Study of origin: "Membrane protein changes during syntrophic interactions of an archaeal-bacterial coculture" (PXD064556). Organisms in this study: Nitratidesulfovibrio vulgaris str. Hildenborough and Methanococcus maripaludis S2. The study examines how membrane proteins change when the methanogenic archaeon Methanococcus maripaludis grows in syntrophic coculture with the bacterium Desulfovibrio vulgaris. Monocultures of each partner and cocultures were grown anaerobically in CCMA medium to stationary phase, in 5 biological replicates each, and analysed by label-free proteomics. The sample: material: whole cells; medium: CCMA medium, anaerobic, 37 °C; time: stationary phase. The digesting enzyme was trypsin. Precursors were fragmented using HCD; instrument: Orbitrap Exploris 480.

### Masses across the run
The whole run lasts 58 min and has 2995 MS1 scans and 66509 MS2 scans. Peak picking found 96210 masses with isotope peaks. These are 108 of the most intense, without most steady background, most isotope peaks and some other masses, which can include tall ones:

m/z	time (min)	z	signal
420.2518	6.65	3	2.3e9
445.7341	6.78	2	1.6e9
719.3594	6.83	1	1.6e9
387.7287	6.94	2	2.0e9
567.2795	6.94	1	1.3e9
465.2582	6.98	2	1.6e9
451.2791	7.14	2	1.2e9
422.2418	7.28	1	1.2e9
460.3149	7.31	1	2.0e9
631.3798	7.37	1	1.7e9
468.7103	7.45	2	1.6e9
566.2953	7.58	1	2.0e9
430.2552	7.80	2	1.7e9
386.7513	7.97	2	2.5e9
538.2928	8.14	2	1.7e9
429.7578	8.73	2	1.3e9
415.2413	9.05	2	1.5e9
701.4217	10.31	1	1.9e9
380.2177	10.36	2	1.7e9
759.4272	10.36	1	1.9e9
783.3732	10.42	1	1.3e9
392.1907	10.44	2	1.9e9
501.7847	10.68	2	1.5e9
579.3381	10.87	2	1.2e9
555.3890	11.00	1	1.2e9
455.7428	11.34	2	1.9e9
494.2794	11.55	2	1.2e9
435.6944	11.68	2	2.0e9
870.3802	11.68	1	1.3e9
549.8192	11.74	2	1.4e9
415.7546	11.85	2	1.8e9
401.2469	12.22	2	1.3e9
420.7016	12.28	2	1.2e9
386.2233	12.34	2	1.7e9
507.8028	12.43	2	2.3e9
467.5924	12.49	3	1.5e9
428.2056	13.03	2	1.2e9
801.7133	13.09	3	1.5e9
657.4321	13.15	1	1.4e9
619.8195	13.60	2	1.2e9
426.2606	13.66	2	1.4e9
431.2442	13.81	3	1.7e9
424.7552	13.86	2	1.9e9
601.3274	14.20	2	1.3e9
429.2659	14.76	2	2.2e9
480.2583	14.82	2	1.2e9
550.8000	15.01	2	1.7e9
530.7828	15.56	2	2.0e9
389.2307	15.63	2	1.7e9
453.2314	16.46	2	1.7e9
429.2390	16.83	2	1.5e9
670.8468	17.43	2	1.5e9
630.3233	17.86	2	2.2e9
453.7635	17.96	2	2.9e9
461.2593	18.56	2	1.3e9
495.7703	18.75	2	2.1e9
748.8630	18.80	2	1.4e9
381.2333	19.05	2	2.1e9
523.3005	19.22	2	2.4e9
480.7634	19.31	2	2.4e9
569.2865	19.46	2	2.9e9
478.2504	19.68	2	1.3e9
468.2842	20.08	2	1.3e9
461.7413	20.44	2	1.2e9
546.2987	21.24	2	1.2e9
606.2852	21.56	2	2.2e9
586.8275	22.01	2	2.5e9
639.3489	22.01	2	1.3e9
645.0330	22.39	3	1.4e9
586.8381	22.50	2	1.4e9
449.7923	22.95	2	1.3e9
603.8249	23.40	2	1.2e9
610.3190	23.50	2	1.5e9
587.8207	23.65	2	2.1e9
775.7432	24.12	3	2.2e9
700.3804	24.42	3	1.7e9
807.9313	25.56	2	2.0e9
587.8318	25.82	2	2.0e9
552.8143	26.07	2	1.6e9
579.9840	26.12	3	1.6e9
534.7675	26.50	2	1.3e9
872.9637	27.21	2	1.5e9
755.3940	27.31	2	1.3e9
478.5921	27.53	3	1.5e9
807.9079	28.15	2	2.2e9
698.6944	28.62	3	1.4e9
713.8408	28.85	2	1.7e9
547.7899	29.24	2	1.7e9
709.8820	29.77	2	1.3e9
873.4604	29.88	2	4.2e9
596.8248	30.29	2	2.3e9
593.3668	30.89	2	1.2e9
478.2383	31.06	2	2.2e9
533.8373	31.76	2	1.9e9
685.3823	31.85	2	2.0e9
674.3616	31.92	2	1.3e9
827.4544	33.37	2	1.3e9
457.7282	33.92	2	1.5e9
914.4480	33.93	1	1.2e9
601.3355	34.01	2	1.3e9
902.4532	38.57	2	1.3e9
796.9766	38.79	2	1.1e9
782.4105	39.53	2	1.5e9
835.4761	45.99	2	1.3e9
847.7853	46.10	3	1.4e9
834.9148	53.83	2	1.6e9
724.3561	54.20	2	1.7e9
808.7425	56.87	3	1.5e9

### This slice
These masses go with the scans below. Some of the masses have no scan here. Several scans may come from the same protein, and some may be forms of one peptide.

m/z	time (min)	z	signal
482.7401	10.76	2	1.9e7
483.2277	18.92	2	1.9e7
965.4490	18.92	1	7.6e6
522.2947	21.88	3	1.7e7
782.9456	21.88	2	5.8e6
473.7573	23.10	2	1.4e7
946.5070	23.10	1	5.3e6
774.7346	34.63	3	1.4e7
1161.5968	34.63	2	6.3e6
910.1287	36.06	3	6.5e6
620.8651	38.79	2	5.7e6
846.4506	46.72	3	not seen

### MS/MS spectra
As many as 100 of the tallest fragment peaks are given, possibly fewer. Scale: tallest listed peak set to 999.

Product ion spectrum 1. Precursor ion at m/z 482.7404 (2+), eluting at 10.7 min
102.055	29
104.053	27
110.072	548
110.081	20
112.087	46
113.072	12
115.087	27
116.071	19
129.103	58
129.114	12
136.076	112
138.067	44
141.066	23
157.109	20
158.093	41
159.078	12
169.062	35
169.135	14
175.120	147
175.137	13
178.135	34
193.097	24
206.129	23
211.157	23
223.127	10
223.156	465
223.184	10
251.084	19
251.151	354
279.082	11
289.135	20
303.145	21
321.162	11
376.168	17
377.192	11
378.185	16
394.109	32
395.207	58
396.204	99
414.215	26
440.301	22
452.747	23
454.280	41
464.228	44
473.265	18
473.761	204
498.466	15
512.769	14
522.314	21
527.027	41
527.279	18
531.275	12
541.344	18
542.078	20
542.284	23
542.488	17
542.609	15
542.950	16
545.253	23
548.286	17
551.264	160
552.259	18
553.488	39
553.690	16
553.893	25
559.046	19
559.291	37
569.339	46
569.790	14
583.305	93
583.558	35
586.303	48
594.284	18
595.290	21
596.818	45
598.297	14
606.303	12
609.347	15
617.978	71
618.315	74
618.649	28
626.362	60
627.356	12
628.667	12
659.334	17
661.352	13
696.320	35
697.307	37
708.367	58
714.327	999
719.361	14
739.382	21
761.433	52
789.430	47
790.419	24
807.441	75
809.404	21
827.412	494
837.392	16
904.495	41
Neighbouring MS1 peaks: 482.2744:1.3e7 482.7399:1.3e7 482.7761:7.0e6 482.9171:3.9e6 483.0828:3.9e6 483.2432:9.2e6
First choice: HLYSASMR
Assignment confidence: 99%
From: DNA-directed RNA polymerase subunit Rpo1C (rpo1C, Q6LXI7, Methanococcus maripaludis)
Peaks accounted for:
| m/z | ion |
|---|---|
| 104.05 | immonium M |
| 110.07 | immonium H |
| 112.09 | immonium R-17 |
| 129.11 | immonium R |
| 136.08 | immonium Y |
| 141.07 | int. SA-18 |
| 157.11 | y1-18 |
| 158.09 | y1-17 |
| 159.08 | int. SA |
| 175.12 | y1 |
| 223.16 | a2 |
| 251.15 | b2 |
| 289.14 | y2-17 |
| 376.17 | y3-17 |
| 396.20 | b3-18 |
| 414.22 | b3 |
| 464.23 | y4 |
| 551.26 | y5 |
| 696.32 | y6-18 |
| 714.33 | y6 |
| 809.40 | y7-18 |
| 827.41 | y7 |

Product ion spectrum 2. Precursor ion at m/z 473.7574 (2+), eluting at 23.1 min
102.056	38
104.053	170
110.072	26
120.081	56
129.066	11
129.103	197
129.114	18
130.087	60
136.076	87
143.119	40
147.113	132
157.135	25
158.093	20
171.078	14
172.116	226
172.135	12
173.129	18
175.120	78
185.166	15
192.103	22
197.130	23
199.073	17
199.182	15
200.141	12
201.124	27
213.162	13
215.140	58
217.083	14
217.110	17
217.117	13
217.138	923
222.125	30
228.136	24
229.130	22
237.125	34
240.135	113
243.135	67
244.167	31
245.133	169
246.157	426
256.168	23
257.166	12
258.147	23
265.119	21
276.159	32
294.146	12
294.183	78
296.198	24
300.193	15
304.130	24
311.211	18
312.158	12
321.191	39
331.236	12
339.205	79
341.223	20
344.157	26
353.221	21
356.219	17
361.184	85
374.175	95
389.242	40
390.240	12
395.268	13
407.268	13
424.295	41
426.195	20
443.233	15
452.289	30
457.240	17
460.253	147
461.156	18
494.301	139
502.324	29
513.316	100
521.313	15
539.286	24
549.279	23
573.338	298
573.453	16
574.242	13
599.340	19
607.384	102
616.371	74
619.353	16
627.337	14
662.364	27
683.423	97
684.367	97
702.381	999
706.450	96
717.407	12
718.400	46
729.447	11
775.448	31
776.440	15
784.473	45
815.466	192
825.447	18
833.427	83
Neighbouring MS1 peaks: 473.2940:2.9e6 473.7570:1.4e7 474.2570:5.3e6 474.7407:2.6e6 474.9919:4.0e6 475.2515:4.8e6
First choice: MIEIVDAR
Assignment confidence: 99%
From: DNA-directed RNA polymerase subunit Rpo1C (rpo1C, Q6LXI7, Methanococcus maripaludis)
Peaks accounted for:
| m/z | ion |
|---|---|
| 102.06 | immonium E |
| 104.05 | immonium M |
| 129.11 | immonium R |
| 158.09 | y1-17 |
| 175.12 | y1 |
| 185.17 | int. IV-28 |
| 213.16 | int. IV |
| 215.14 | int. IE-28 |
| 217.14 | a2 |
| 229.13 | y2-17 |
| 243.14 | int. IE |
| 245.13 | b2 |
| 246.16 | y2 |
| 344.16 | y3-17 |
| 356.22 | int. IEI |
| 361.18 | y3 |
| 374.18 | b3 |
| 460.25 | y4 |
| 573.34 | y5 |
| 684.37 | y6-18 |
| 702.38 | y6 |
| 815.47 | y7 |

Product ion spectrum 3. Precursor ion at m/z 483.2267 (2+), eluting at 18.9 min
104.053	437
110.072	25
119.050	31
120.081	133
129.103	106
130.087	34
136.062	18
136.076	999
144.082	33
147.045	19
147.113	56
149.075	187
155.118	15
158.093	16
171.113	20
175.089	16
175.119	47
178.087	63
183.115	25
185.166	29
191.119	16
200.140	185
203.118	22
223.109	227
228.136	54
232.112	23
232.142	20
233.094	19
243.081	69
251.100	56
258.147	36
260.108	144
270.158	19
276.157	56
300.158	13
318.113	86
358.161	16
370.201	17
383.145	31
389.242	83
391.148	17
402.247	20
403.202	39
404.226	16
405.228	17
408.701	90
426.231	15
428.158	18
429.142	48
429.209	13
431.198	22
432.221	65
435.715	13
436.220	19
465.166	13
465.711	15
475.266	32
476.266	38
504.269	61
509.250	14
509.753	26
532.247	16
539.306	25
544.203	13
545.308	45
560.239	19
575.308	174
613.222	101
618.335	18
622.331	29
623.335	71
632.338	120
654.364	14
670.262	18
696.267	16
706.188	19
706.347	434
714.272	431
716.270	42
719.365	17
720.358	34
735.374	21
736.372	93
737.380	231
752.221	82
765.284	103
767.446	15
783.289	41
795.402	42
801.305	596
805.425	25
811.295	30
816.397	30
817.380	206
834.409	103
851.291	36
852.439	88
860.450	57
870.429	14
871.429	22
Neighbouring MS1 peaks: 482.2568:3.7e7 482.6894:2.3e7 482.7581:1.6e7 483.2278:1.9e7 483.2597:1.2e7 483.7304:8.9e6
First choice: MQMADLEK
Assignment confidence: 99%
From: DNA-directed RNA polymerase subunit Rpo1C (rpo1C, Q6LXI7, Methanococcus maripaludis)
Peaks accounted for:
| m/z | ion |
|---|---|
| 104.05 | immonium M |
| 129.10 | y1-18 |
| 130.09 | y1-17 |
| 147.11 | y1 |
| 232.11 | a2 |
| 243.08 | b2-17 |
| 258.15 | y2-18 |
| 260.11 | b2 |
| 276.16 | y2 |
| 300.16 | int. ADL |
| 318.11 | int. MAD |
| 358.16 | int. DLE |
| 389.24 | y3 |
| 391.15 | b3 |
| 408.70 | y7-18^2+ |
| 431.20 | int. MADL |
| 504.27 | y4 |
| 575.31 | y5 |
| 706.35 | y6 |
| 816.40 | y7-18 |
| 817.38 | y7-17 |
| 834.41 | y7 |

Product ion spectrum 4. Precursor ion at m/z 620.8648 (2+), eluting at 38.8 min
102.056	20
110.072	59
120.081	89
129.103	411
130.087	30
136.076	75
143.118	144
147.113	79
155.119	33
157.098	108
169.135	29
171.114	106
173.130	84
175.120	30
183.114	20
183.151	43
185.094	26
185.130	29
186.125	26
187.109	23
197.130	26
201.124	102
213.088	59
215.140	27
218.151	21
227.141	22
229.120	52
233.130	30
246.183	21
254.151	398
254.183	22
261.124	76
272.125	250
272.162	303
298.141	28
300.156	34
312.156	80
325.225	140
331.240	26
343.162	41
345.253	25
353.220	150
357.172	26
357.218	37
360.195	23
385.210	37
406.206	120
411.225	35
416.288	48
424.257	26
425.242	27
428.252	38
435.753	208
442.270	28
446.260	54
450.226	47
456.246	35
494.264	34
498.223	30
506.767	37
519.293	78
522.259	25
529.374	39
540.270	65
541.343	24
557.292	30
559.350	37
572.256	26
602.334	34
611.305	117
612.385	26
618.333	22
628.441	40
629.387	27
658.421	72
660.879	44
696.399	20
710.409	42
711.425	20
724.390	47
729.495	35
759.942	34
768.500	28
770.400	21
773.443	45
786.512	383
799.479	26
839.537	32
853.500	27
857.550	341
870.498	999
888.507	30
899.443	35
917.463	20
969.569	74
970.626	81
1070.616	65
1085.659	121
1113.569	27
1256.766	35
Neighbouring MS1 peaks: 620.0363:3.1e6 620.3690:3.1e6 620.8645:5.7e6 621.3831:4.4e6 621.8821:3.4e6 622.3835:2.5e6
First choice: GLTVPDVIDAIK
Assignment confidence: 98%
From: DNA-directed RNA polymerase subunit Rpo1C (rpo1C, Q6LXI7, Methanococcus maripaludis)
Peaks accounted for:
| m/z | ion |
|---|---|
| 129.10 | y1-18 |
| 130.09 | y1-17 |
| 143.12 | a2 |
| 147.11 | y1 |
| 171.11 | b2 |
| 254.15 | b3-18 |
| 272.16 | b3 |
| 300.16 | int. IDA |
| 312.16 | int. VPD |
| 331.24 | y3 |
| 353.22 | b4-18 |
| 411.23 | int. VPDV |
| 425.24 | int. PDVI |
| 428.25 | y4-18 |
| 435.75 | y8^2+ |
| 446.26 | y4 |
| 540.27 | int. PDVID |
| 541.34 | y5-18 |
| 559.35 | y5 |
| 611.31 | int. PDVIDA |
| 658.42 | y6 |
| 773.44 | y7 |
| 870.50 | y8 |
| 969.57 | y9 |
| 1070.62 | y10 |
Likely interfering peptide: YRHDVVELTPDVVSDIHQFGGTILGSSR, 5+, precursor 620.32. Ions: y1 175.12, y4 406.21, y5 519.29, b6 770.40, b7 899.44, b9 1113.57

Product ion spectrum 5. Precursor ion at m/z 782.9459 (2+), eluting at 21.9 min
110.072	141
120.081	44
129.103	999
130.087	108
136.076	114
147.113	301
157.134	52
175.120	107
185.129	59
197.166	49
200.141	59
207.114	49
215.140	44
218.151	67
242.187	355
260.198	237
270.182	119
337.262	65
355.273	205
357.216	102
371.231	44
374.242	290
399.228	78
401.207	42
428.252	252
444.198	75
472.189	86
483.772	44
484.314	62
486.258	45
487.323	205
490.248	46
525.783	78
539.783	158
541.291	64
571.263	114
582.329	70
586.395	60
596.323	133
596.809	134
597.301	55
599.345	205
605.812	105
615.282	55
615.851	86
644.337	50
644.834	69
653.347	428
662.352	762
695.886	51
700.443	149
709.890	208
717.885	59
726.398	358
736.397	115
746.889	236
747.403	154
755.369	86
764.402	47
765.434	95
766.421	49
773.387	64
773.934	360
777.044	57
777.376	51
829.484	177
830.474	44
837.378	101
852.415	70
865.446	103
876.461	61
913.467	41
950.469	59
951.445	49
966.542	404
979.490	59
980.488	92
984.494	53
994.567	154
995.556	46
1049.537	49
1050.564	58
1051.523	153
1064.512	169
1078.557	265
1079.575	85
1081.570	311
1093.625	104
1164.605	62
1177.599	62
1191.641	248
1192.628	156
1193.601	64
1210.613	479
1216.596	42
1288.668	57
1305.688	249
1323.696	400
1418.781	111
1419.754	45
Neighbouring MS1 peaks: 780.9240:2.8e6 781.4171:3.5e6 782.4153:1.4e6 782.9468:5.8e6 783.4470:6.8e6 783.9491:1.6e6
First choice: LKIEDHENVLNLK
Assignment confidence: 99%
From: DNA-directed RNA polymerase subunit Rpo1C (rpo1C, Q6LXI7, Methanococcus maripaludis)
Peaks accounted for:
| m/z | ion |
|---|---|
| 110.07 | immonium H |
| 129.10 | y1-18 |
| 130.09 | y1-17 |
| 147.11 | y1 |
| 242.19 | b2 |
| 260.20 | y2 |
| 337.26 | b3-18 |
| 355.27 | b3 |
| 357.22 | y3-17 |
| 371.23 | int. KIE |
| 374.24 | y3 |
| 483.77 | y8^2+ |
| 484.31 | b4 |
| 486.26 | int. KIED |
| 487.32 | y4 |
| 490.25 | b8^2+ |
| 539.78 | b9^2+ |
| 541.29 | y9^2+ |
| 586.40 | y5 |
| 596.32 | b10^2+ |
| 596.81 | y10-18^2+ |
| 597.30 | y10-17^2+ |
| 599.35 | b5 |
| 605.81 | y10^2+ |
| 644.34 | b11-18^2+ |
| 644.83 | b11-17^2+ |
| 653.35 | b11^2+ |
| 662.35 | y11^2+ |
| 700.44 | y6 |
| 709.89 | b12^2+ |
| 717.89 | y12-17^2+ |
| 726.40 | y12^2+ |
| 736.40 | b6 |
| 773.93 | precursor-18^2+ |
| 829.48 | y7 |
| 865.45 | b7 |
| 966.54 | y8 |
| 979.49 | b8 |
| 1050.56 | a9 |
| 1078.56 | b9 |
| 1081.57 | y9 |
| 1191.64 | b10 |
| 1210.61 | y10 |
| 1288.67 | b11-17 |
| 1305.69 | b11 |
| 1323.70 | y11 |
| 1418.78 | b12 |
Likely interfering peptide: ALDTLAQSQQFSQK, 2+, precursor 782.90. Ions: b2 185.13, b4 401.21, y8 980.49, y9 1051.52, y10 1164.61

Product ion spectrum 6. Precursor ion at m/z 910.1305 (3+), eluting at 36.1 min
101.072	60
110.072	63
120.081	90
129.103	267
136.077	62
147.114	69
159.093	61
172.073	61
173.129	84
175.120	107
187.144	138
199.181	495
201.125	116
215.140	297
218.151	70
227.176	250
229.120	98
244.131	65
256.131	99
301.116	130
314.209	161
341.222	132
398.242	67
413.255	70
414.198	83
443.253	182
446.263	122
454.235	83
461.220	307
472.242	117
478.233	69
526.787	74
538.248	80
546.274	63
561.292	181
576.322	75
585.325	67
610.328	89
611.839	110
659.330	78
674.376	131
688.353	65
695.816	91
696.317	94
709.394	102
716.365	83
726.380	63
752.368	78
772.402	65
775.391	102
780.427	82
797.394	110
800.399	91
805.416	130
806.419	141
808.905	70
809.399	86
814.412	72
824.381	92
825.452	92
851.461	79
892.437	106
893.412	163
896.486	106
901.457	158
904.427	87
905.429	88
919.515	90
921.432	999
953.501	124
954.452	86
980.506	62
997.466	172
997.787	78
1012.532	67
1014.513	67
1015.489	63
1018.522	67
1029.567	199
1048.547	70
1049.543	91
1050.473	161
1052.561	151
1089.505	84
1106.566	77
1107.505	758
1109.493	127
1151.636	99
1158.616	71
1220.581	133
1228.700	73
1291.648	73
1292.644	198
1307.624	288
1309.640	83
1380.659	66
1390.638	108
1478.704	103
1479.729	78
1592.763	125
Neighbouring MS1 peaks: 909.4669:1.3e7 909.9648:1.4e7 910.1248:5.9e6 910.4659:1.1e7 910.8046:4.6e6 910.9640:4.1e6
First choice: TLVEPGEAVGVVAAQSIGEPGTQMTMR
Assignment confidence: 99%
From: DNA-directed RNA polymerase subunit Rpo1C (rpo1C, Q6LXI7, Methanococcus maripaludis)
Peaks accounted for:
| m/z | ion |
|---|---|
| 101.07 | immonium Q |
| 175.12 | y1 |
| 187.14 | a2 |
| 215.14 | b2 |
| 256.13 | int. PGT |
| 314.21 | b3 |
| 341.22 | int. VVAA |
| 443.25 | b4 |
| 454.24 | int. PGEAV |
| 461.22 | y8^2+ |
| 538.25 | y4 |
| 726.38 | b7 |
| 797.39 | b8 |
| 824.38 | y7 |
| 896.49 | b9 |
| 921.43 | y8 |
| 953.50 | b10 |
| 1050.47 | y9 |
| 1052.56 | b11 |
| 1107.51 | y10 |
| 1151.64 | b12 |
| 1220.58 | y11 |
| 1307.62 | y12 |

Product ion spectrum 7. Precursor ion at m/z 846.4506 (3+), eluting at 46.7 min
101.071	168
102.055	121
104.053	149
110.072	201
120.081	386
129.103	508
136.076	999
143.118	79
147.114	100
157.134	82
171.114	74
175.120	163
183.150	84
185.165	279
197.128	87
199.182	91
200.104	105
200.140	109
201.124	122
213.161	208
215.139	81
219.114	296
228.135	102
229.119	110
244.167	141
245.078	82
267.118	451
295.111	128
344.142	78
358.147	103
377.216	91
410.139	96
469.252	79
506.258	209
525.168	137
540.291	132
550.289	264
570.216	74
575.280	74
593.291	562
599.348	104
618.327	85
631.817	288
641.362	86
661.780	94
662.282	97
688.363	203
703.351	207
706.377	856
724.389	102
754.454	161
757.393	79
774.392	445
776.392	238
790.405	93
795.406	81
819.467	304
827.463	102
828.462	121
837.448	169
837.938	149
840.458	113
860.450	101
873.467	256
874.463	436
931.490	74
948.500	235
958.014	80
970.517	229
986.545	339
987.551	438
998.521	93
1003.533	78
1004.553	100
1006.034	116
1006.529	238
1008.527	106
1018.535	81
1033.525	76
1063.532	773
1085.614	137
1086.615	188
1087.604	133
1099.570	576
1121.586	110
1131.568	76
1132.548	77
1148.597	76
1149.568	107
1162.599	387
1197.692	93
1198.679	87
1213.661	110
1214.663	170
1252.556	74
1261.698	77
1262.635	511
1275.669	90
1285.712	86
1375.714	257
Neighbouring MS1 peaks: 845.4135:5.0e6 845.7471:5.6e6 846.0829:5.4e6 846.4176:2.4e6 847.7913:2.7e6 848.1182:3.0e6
First choice: ILREEISEEYLVDEIISETTR
Assignment confidence: 90%
From: DNA-directed RNA polymerase subunit Rpo1C (rpo1C, Q6LXI7, Methanococcus maripaludis)
Peaks accounted for:
| m/z | ion |
|---|---|
| 102.06 | immonium E |
| 136.08 | immonium Y |
| 175.12 | y1 |
| 185.17 | int. LV-28 |
| 199.18 | a2 |
| 201.12 | int. IS |
| 213.16 | int. LV |
| 245.08 | int. DE |
| 377.22 | y3 |
| 506.26 | y4 |
| 550.29 | b9^2+ |
| 575.28 | y5-18 |
| 593.29 | y5 |
| 631.82 | b10^2+ |
| 641.36 | b5 |
| 688.36 | b11^2+ |
| 706.38 | y6 |
| 754.45 | b6 |
| 795.41 | b13^2+ |
| 819.47 | y7 |
| 931.49 | y8-17 |
| 948.50 | y8 |
| 970.52 | b8 |
| 1063.53 | y9 |
| 1099.57 | b9 |
| 1131.57 | b19^2+ |
| 1162.60 | y10 |
| 1262.64 | b10 |
| 1275.67 | y11 |
| 1375.71 | b11 |
Likely interfering peptide: YMDDPMETGPLAQVLVAYAQGHK, 3+, precursor 845.41. Ions: y1 147.11, b2 295.11, b3 410.14, y4 469.25, b4 525.17, y5 540.29, y6 703.35, y7 774.39, y8 873.47, y9 986.55, y10 1085.61

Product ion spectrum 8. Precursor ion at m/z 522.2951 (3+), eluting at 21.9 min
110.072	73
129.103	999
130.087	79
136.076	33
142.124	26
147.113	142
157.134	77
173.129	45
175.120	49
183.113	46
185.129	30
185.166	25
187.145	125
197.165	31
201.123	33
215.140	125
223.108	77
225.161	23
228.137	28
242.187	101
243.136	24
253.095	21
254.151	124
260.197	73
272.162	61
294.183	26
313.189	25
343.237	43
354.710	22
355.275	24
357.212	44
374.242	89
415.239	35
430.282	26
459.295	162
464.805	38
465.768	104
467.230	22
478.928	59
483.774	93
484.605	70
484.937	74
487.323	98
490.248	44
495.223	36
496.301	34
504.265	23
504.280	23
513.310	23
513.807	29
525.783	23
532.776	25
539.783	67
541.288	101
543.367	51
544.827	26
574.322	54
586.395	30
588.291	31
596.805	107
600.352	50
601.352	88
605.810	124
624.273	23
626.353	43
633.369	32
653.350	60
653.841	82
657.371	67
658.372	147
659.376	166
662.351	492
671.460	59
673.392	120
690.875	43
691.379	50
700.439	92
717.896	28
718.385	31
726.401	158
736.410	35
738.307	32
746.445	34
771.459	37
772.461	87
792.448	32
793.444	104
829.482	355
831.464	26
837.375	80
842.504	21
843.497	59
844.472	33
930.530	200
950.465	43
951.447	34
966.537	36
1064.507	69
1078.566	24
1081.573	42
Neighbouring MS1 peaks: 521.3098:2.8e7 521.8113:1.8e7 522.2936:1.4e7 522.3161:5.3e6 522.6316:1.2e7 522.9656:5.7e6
Same neutral mass as scan 5, in a different charge state and at about the same time. Recurring here: scan 5's y7, y8, y8^2+, y9, y9^2+, y10^2+, y11^2+ and y12^2+.
First choice: LKIEDHENVLNLK
Assignment confidence: 99%
From: DNA-directed RNA polymerase subunit Rpo1C (rpo1C, Q6LXI7, Methanococcus maripaludis)
Peaks accounted for:
| m/z | ion |
|---|---|
| 110.07 | immonium H |
| 129.10 | y1-18 |
| 130.09 | y1-17 |
| 147.11 | y1 |
| 225.16 | b2-17 |
| 242.19 | b2 |
| 260.20 | y2 |
| 355.28 | b3 |
| 357.21 | y3-17 |
| 374.24 | y3 |
| 415.24 | y7^2+ |
| 483.77 | y8^2+ |
| 484.61 | y12^3+ |
| 484.94 | y12^3+ M+1 |
| 487.32 | y4 |
| 490.25 | b8^2+ |
| 495.22 | int. IEDH |
| 532.78 | y9-17^2+ |
| 539.78 | b9^2+ |
| 541.29 | y9^2+ |
| 586.40 | y5 |
| 596.81 | y10-18^2+ |
| 605.81 | y10^2+ |
| 653.35 | b11^2+ |
| 653.84 | y11-17^2+ |
| 662.35 | y11^2+ |
| 700.44 | y6 |
| 717.90 | y12-17^2+ |
| 718.39 | b6-18 |
| 726.40 | y12^2+ |
| 736.41 | b6 |
| 829.48 | y7 |
| 966.54 | y8 |
| 1078.57 | b9 |
| 1081.57 | y9 |

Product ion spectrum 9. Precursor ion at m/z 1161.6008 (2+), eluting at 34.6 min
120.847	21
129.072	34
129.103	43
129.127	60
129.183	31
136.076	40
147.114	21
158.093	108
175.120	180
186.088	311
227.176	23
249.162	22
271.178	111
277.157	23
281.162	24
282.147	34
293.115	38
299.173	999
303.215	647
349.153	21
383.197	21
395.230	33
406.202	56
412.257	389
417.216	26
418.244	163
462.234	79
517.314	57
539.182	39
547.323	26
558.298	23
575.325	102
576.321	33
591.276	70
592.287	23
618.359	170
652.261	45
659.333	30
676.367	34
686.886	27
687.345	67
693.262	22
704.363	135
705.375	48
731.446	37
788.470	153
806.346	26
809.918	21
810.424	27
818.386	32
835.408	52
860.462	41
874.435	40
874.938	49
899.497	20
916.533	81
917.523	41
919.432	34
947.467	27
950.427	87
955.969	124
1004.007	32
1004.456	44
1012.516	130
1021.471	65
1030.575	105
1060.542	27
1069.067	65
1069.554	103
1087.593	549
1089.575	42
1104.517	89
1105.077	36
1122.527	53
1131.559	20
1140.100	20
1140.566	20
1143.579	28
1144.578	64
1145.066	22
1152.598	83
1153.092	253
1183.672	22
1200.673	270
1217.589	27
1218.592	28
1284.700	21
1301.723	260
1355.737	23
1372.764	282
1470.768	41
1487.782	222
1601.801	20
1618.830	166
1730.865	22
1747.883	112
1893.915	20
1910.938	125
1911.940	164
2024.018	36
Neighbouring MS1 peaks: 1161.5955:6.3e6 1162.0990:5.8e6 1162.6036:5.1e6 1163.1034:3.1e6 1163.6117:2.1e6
First choice: NAIIYEMDATLGNQGLTVDKR
Assignment confidence: 99%
From: DNA-directed RNA polymerase subunit Rpo1C (rpo1C, Q6LXI7, Methanococcus maripaludis)
Peaks accounted for:
| m/z | ion |
|---|---|
| 136.08 | immonium Y |
| 158.09 | a2 |
| 175.12 | y1 |
| 186.09 | b2 |
| 227.18 | int. II |
| 249.16 | int. IY-28 |
| 271.18 | a3 |
| 277.16 | int. IY |
| 281.16 | b3-18 |
| 282.15 | b3-17 |
| 293.12 | int. YE |
| 299.17 | b3 |
| 303.22 | y2 |
| 395.23 | b4-17 |
| 406.20 | int. IYE |
| 412.26 | b4 |
| 418.24 | y3 |
| 517.31 | y4 |
| 539.18 | int. YEMD |
| 547.32 | a5 |
| 558.30 | b5-17 |
| 575.33 | b5 |
| 618.36 | y5 |
| 676.37 | a6 |
| 686.89 | y13^2+ |
| 687.35 | b6-17 |
| 704.36 | b6 |
| 731.45 | y6 |
| 788.47 | y7 |
| 809.92 | y15^2+ |
| 810.42 | y15^2+ M+1 |
| 818.39 | b7-17 |
| 835.41 | b7 |
| 874.44 | y16^2+ |
| 874.94 | y16^2+ M+1 |
| 899.50 | y8-17 |
| 916.53 | y8 |
| 947.47 | y17-17^2+ |
| 950.43 | b8 |
| 955.97 | y17^2+ |
| 1004.01 | y18-17^2+ |
| 1004.46 | b9-17 |
| 1012.52 | y18^2+ |
| 1021.47 | b9 |
| 1030.58 | y9 |
| 1060.54 | y19-17^2+ |
| 1069.07 | y19^2+ |
| 1087.59 | y10 |
| 1104.52 | b10-18 |
| 1122.53 | b10 |
| 1152.60 | precursor-18^2+ |
| 1153.09 | precursor-17^2+ |
| 1200.67 | y11 |
| 1217.59 | b11-18 |
| 1218.59 | b11-18 M+1 |
| 1284.70 | y12-17 |
| 1301.72 | y12 |
| 1355.74 | y13-17 |
| 1372.76 | y13 |
| 1470.77 | y14-17 |
| 1487.78 | y14 |
| 1601.80 | y15-17 |
| 1618.83 | y15 |
| 1730.87 | y16-17 |
| 1747.88 | y16 |
| 1893.92 | y17-17 |
| 1910.94 | y17 |
| 1911.94 | y17 M+1 |
| 2024.02 | y18 |

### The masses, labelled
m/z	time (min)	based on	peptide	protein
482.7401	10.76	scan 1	HLYSASMR	rpo1C
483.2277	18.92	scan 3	MQMADLEK	rpo1C
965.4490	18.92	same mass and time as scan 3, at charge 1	MQMADLEK	rpo1C
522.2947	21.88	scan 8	LKIEDHENVLNLK	rpo1C
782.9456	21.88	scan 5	LKIEDHENVLNLK	rpo1C
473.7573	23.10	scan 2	MIEIVDAR	rpo1C
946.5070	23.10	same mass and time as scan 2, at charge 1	MIEIVDAR	rpo1C
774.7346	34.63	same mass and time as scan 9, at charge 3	NAIIYEMDATLGNQGLTVDKR	rpo1C
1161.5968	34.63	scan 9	NAIIYEMDATLGNQGLTVDKR	rpo1C
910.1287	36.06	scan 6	TLVEPGEAVGVVAAQSIGEPGTQMTMR	rpo1C
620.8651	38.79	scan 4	GLTVPDVIDAIK	rpo1C
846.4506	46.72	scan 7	ILREEISEEYLVDEIISETTR	rpo1C

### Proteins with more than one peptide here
- Scans 1, 2, 3, 4, 5, 6, 7, 8 and 9: 8 peptides of DNA-directed RNA polymerase subunit Rpo1C (rpo1C, Q6LXI7, Methanococcus maripaludis). These scans cover residues 1-8, 27-47, 52-78, 97-104, 168-179, 184-196, 277-297 and 339-346 of its 386 residues.